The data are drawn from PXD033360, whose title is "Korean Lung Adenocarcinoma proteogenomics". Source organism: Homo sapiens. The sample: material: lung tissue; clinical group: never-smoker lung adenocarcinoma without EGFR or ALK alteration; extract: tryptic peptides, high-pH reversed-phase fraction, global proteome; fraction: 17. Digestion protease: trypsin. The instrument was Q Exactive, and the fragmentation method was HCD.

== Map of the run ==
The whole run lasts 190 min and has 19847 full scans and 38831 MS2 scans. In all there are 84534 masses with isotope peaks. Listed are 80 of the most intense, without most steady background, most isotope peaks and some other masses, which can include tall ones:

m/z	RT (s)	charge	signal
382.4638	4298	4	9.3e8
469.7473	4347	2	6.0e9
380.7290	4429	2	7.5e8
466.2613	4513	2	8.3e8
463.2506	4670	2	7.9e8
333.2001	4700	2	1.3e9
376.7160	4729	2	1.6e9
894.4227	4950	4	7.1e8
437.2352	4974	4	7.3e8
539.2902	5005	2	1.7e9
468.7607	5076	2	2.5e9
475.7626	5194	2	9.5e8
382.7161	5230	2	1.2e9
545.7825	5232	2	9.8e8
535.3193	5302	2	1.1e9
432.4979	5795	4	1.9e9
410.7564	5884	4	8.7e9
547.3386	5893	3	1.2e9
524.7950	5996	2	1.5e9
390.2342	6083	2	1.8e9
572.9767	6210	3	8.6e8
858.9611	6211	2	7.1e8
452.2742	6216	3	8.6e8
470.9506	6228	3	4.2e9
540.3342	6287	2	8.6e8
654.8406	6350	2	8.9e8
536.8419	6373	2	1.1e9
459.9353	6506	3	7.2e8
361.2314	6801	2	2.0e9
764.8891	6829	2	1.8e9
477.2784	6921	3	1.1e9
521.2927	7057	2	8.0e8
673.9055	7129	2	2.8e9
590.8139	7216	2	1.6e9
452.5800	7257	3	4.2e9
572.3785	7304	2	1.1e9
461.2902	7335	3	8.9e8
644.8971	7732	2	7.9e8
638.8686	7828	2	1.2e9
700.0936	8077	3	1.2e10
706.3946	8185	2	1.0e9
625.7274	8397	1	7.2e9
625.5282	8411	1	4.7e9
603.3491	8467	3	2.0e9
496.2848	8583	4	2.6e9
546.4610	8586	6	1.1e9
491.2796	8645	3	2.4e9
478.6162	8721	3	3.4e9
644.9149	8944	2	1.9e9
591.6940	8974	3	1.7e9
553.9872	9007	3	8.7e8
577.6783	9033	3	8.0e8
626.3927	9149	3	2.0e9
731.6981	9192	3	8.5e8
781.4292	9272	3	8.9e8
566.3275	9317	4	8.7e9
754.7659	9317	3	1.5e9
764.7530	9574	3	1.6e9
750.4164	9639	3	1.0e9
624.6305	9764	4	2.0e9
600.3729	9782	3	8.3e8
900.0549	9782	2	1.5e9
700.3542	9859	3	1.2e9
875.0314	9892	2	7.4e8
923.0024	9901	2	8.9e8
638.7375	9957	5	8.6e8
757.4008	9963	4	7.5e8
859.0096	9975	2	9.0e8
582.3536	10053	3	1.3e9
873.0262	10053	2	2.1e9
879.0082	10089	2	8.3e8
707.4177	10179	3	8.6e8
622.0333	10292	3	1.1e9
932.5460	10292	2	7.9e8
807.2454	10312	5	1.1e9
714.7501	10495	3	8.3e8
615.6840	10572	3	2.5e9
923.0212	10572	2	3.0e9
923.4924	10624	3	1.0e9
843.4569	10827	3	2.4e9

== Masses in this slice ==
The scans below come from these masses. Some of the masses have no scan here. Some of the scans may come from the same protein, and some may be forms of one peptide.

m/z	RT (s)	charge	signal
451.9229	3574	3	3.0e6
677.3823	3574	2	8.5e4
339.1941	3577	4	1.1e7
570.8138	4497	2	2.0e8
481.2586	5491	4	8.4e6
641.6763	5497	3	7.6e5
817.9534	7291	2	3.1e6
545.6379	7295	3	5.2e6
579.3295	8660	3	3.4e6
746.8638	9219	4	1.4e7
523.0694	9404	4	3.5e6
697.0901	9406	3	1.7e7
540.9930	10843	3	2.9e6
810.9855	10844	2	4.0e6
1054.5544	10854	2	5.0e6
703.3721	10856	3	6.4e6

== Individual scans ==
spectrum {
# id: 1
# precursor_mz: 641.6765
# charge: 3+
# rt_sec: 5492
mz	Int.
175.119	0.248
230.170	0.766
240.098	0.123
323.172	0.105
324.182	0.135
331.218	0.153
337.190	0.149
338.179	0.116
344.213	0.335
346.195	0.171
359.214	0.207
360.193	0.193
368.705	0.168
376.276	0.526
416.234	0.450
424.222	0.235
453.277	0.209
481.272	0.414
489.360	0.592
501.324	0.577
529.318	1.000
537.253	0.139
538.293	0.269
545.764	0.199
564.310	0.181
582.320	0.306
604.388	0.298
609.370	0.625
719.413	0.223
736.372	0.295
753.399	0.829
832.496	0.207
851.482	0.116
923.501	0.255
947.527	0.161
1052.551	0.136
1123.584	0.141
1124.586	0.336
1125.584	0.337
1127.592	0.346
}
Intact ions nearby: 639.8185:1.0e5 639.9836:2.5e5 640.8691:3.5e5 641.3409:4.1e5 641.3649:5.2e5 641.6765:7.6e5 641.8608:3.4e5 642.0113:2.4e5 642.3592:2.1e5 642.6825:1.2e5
Suggested sequence: [TMT6plex]-NHTHQQDIDDLK[TMT6plex] at M+1 (0.99)
Protein: Protein max (MAX, P61244)
Peak assignments: y1 +K[TMT6plex] at 376.276, y2 +L at 489.360, y3 +D at 604.388, y4 +D at 719.413, y5 +I at 832.496, y6 +D at 947.527, y7^2 +Q at 538.293, b1 +[TMT6plex]-N at 344.213, b2 +H at 481.272, b3 +T at 582.320, b4^2 +H at 360.193, b5^2 +Q at 424.222, b7^2 +QD at 545.764, b3-H2O at 564.310, b7-NH3^2 at 537.253, a2 at 453.277, intact tag at 230.170

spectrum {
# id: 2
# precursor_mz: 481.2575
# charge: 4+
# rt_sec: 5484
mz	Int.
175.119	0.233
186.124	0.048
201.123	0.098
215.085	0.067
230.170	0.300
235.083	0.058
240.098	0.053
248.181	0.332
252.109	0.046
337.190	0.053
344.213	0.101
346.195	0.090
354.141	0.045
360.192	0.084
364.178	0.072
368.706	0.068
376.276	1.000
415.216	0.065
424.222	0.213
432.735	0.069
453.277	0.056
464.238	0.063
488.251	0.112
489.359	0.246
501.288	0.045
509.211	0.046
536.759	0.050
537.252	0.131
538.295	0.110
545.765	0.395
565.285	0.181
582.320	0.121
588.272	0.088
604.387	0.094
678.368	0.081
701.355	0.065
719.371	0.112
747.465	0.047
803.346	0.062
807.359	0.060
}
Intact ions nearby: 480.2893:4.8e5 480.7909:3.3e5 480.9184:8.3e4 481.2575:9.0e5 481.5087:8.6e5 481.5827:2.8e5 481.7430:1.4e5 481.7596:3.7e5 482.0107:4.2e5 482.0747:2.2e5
Suggested sequence: [TMT6plex]-NHTHQQDIDDLK[TMT6plex] (0.99)
Protein: Protein max (MAX, P61244)
Peak assignments: y1 +K[TMT6plex] at 376.276, y2 +L at 489.359, y3 +D at 604.387, y7^2 at 538.295, b1 +[TMT6plex]-N at 344.213, b3 +HT at 582.320, b4^2 +H at 360.192, b5^2 +Q at 424.222, b6^2 +Q at 488.251, b7^2 +D at 545.765, b7^3 at 364.178, b5-H2O^2 at 415.216, b7-H2O^2 at 536.759, b7-NH3^2 at 537.252, a2 at 453.277, int. HQQD at 509.211, intact tag at 230.170

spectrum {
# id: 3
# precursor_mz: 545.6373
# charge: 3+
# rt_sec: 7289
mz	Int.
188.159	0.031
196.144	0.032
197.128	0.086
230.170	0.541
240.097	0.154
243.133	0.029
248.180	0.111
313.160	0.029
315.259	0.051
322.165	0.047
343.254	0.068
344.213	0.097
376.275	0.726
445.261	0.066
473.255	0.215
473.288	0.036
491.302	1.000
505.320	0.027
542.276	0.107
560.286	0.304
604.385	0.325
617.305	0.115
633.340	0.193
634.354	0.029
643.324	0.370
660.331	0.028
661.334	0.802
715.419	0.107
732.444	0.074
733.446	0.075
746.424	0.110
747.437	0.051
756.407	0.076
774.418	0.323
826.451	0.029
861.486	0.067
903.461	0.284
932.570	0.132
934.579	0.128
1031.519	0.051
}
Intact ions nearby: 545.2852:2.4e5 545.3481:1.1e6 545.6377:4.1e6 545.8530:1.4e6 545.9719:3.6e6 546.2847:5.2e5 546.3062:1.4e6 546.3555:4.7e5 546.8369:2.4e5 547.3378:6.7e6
Suggested sequence: [TMT6plex]-NESTIEQIDK[TMT6plex] (0.99)
Protein: Tyrosine-protein phosphatase non-receptor type 12 (PTPN12, Q05209)
Peak assignments: y1 +K[TMT6plex] at 376.275, y2 +D at 491.302, y3 +I at 604.385, y4 +Q at 732.444, y5 +E at 861.486, b1 +[TMT6plex]-N at 344.213, b2 +E at 473.255, b3 +S at 560.286, b4 +T at 661.334, b5 +I at 774.418, b6 +E at 903.461, b7 +Q at 1031.519, y2-H2O at 473.288, y4-NH3 at 715.419, b3-H2O at 542.276, b4-H2O at 643.324, b5-H2O at 756.407, a2 at 445.261, a4 at 633.340, a5 at 746.424, int. IE at 243.133, intact tag at 230.170

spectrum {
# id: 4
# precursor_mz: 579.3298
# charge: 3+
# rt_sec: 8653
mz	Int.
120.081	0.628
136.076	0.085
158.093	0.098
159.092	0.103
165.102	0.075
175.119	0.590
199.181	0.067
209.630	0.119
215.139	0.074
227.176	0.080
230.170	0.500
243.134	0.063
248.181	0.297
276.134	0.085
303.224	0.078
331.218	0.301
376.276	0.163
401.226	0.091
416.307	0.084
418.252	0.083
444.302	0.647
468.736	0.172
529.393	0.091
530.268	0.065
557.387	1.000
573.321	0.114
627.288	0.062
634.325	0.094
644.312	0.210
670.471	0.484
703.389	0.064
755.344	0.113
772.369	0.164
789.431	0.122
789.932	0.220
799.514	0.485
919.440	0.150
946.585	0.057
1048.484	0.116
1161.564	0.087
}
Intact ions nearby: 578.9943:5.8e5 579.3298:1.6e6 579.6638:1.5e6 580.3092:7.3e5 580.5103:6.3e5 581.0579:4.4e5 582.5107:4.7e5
Suggested sequence: [TMT6plex]-TLLLEFQNESRR at M+1 (0.99)
Protein: Tyrosine-protein phosphatase non-receptor type 12 (PTPN12, Q05209)
Peak assignments: y1 +R at 175.119, y3 +SR at 418.252, y3^2 at 209.630, y7^2 at 468.736, b1 +[TMT6plex]-T at 331.218, b2 +L at 444.302, b3 +L at 557.387, b4 +L at 670.471, b5 +E at 799.514, b6 +F at 946.585, y1-NH3 at 158.093, y3-NH3 at 401.226, y4-NH3 at 530.268, y5-NH3 at 644.312, y6-NH3 at 772.369, y7-NH3 at 919.440, y8-NH3 at 1048.484, y9-NH3 at 1161.564, a1 at 303.224, a2 at 416.307, a3 at 529.393, parent-NH3^3 at 573.321, int. LL-CO at 199.181, int. LE-CO at 215.139, int. LL at 227.176, int. LE at 243.134, int. FQ at 276.134, imm. F at 120.081, intact tag at 230.170

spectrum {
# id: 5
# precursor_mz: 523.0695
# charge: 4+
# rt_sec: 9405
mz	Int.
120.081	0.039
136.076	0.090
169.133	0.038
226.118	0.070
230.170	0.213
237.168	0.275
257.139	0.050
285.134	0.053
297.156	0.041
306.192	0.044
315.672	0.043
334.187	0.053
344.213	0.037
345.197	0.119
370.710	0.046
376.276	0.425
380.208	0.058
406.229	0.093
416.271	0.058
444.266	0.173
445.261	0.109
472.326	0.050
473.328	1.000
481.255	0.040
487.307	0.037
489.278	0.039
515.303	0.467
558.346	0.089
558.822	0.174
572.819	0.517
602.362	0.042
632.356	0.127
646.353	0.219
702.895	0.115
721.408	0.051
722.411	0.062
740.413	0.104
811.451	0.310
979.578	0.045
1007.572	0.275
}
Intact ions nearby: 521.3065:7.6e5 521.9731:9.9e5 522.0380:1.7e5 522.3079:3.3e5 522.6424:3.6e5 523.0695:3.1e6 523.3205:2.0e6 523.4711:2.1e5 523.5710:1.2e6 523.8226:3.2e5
Suggested sequence: [TMT6plex]-DVAPQAPVHFLVIPK[TMT6plex] (0.99)
Protein: Adenosine 5'-monophosphoramidase HINT2 (HINT2, Q9BX68)
Peak assignments: y1 +K[TMT6plex] at 376.276, y2 +P at 473.328, y2^2 at 237.168, b1 +[TMT6plex]-D at 345.197, b2 +V at 444.266, b3 +A at 515.303, b5 +PQ at 740.413, b6 +A at 811.451, b8 +PV at 1007.572, b9^2 +H at 572.819, b10^2 +F at 646.353, b11^2 +L at 702.895, a2 at 416.271, a3 at 487.307, a8 at 979.578, int. PQ at 226.118, int. HF-CO at 257.139, int. HF at 285.134, int. APQ at 297.156, int. PVH at 334.187, int. PVHF at 481.255, imm. F at 120.081, intact tag at 230.170

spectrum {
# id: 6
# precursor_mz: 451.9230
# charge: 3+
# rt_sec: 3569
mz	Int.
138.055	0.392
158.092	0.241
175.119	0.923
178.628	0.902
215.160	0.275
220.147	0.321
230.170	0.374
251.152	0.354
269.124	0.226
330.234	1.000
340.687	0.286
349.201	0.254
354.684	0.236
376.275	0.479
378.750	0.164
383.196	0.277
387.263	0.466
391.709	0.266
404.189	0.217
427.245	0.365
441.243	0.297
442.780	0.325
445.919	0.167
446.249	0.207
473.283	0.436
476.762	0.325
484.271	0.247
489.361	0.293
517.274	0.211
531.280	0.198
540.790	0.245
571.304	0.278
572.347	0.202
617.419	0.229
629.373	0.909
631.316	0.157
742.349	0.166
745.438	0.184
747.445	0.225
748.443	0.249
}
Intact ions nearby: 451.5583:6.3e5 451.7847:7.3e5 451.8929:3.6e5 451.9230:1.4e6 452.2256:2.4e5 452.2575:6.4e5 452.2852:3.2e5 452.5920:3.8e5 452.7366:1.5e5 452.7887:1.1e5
Suggested sequence: [TMT6plex]-RDSHGVAQVR (0.99)
Protein: Small ribosomal subunit protein uS15 (RPS13, P62277)
Peak assignments: y1 +R at 175.119, y4 +AQV at 473.283, y5 +V at 572.347, y6 +G at 629.373, b2^2 +[TMT6plex]-RD at 251.152, b5^2 +SHG at 391.709, b6^2 +V at 441.243, b7^2 +A at 476.762, b8^2 +Q at 540.790, y1-NH3 at 158.092, b2-NH3 at 484.271, b3-NH3 at 571.304, b4-NH3^2 at 354.684, b5-NH3^2 at 383.196, parent-H2O^3 at 445.919, parent-NH3^3 at 446.249, intact tag at 230.170

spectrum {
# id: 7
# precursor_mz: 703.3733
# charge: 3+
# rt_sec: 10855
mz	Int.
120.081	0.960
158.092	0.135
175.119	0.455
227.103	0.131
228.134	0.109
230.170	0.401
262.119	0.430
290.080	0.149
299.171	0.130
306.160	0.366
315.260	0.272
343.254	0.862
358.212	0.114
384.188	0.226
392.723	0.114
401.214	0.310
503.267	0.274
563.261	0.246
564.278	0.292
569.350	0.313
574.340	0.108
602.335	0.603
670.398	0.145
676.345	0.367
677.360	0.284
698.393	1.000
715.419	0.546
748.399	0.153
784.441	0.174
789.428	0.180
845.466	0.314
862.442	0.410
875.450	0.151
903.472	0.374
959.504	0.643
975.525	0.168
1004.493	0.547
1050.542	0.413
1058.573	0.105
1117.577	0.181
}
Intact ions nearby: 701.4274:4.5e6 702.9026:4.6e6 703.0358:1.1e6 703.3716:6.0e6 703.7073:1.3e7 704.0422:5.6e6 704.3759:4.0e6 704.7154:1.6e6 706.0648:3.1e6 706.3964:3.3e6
Suggested sequence: [TMT6plex]-IPEEFNVFNLIQEMR (0.99)
Protein: Tyrosine-protein phosphatase non-receptor type 12 (PTPN12, Q05209)
Peak assignments: y1 +R at 175.119, y2 +M at 306.160, y4 +QE at 563.261, y5 +I at 676.345, y6 +L at 789.428, y7 +N at 903.472, y8 +F at 1050.542, b1 +[TMT6plex]-I at 343.254, b3 +PE at 569.350, b4 +E at 698.393, b5 +F at 845.466, b6 +N at 959.504, b7 +V at 1058.573, y1-NH3 at 158.092, a1 at 315.260, a4 at 670.398, int. PE at 227.103, int. NL at 228.134, int. FN at 262.119, imm. F at 120.081, intact tag at 230.170

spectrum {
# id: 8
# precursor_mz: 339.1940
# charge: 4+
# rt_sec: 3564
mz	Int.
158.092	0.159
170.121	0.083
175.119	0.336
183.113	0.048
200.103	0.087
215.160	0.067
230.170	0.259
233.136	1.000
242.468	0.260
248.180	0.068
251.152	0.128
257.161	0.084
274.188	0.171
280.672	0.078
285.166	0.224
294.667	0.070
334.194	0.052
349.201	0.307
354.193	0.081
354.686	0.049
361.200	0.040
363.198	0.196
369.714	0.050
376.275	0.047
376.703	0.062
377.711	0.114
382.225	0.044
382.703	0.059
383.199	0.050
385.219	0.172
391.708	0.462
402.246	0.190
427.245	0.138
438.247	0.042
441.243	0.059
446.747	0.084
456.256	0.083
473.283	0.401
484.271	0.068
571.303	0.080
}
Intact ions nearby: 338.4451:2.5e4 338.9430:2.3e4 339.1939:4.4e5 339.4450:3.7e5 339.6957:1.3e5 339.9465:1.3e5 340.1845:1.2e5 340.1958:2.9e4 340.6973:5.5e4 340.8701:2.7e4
Same neutral mass as scan 6, at another charge and at about the same time. The peaks in common include scan 6's b2^2, b5^2, b6^2, y1 and y4.
Suggested sequence: [TMT6plex]-RDSHGVAQVR (0.99)
Protein: Small ribosomal subunit protein uS15 (RPS13, P62277)
Peak assignments: y1 +R at 175.119, y2 +V at 274.188, y3 +Q at 402.246, y4 +A at 473.283, b2^2 +[TMT6plex]-RD at 251.152, b3^2 +S at 294.667, b4^2 +H at 363.198, b4^3 at 242.468, b5^2 +G at 391.708, b6^2 +V at 441.243, y1-NH3 at 158.092, y2-NH3 at 257.161, y3-NH3 at 385.219, y4-NH3 at 456.256, b2-NH3 at 484.271, b3-NH3 at 571.303, b4-H2O^2 at 354.193, b4-NH3^2 at 354.686, b5-H2O^2 at 382.703, b5-NH3^2 at 383.199, int. AQ at 200.103, intact tag at 230.170

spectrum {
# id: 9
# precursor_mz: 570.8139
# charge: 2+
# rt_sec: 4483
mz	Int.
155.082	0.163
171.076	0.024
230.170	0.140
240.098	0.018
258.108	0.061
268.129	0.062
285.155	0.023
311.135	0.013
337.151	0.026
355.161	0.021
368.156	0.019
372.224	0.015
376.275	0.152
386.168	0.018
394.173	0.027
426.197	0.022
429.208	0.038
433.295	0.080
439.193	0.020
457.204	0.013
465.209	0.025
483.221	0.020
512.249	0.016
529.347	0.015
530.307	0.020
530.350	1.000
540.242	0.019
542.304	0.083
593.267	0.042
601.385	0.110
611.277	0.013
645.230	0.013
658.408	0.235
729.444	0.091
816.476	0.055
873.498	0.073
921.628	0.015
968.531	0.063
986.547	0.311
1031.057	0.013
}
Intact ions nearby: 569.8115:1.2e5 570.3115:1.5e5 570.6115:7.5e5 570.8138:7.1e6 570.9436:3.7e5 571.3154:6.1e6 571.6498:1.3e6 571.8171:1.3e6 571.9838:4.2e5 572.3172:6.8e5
Suggested sequence: [Acetyl]-GRM[Oxidation]HAPGK[TMT6plex] (0.75)
Protein: Small ribosomal subunit protein uS15 (RPS13, P62277), if the peptide is right
Peak assignments: y1 +K[TMT6plex] at 376.275, y2 +G at 433.295, y3 +P at 530.350, y4 +A at 601.385, b4 at 540.242, b5 +A at 611.277, b5-H2O at 593.267, int. PG at 155.082, intact tag at 230.170

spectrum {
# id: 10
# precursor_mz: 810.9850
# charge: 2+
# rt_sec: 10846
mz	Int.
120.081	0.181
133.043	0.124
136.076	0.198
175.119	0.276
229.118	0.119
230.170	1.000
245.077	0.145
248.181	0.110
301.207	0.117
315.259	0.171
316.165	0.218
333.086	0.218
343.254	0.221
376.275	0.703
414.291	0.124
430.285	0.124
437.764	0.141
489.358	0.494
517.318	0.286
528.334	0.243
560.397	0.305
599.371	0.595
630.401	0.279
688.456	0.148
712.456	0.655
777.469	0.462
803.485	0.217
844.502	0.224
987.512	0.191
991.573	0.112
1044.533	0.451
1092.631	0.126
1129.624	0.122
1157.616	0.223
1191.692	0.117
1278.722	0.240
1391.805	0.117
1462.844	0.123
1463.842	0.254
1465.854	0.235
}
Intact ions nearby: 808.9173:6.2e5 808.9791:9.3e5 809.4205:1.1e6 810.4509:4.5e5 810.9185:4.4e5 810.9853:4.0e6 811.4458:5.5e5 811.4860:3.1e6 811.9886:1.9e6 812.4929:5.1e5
Suggested sequence: [TMT6plex]-LSSLFPFALLQR (0.99)
Protein: Myotubularin-related protein 12 (MTMR12, Q9C0I1)
Peak assignments: y1 +R at 175.119, y7 at 844.502, y8 +F at 991.573, y10 +SL at 1191.692, y11 +S at 1278.722, b1 +[TMT6plex]-L at 343.254, b2 +S at 430.285, b3 +S at 517.318, b4 +L at 630.401, b5 +F at 777.469, b8 +PFA at 1092.631, a1 at 315.259, int. PFA at 316.165, imm. F at 120.081, intact tag at 230.170

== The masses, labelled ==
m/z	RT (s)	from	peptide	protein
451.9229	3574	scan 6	[TMT6plex]-RDSHGVAQVR	RPS13
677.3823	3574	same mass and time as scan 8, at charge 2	[TMT6plex]-RDSHGVAQVR	RPS13
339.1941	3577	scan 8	[TMT6plex]-RDSHGVAQVR	RPS13
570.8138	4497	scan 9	[Acetyl]-GRM[Oxidation]HAPGK[TMT6plex] (uncertain)	RPS13, if the peptide is right
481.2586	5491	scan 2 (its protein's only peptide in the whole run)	[TMT6plex]-NHTHQQDIDDLK[TMT6plex]	MAX (rests on one peptide)
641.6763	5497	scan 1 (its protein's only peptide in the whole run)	[TMT6plex]-NHTHQQDIDDLK[TMT6plex] at M+1	MAX (rests on one peptide)
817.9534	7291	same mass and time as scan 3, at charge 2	[TMT6plex]-NESTIEQIDK[TMT6plex]	PTPN12
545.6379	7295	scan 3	[TMT6plex]-NESTIEQIDK[TMT6plex]	PTPN12
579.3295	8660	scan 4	[TMT6plex]-TLLLEFQNESRR at M+1	PTPN12
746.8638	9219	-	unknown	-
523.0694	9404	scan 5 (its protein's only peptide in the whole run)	[TMT6plex]-DVAPQAPVHFLVIPK[TMT6plex]	HINT2 (rests on one peptide)
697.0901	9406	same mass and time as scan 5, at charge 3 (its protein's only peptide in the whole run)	[TMT6plex]-DVAPQAPVHFLVIPK[TMT6plex]	HINT2 (rests on one peptide)
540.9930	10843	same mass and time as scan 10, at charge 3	[TMT6plex]-LSSLFPFALLQR	MTMR12
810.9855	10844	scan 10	[TMT6plex]-LSSLFPFALLQR	MTMR12
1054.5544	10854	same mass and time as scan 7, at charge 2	[TMT6plex]-IPEEFNVFNLIQEMR	PTPN12
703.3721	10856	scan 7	[TMT6plex]-IPEEFNVFNLIQEMR	PTPN12

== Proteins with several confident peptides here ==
- Scans 3, 4 and 7: 3 peptides of Tyrosine-protein phosphatase non-receptor type 12 (PTPN12, Q05209). These scans cover residues 177-188, 256-270 and 419-428 of its 780 residues.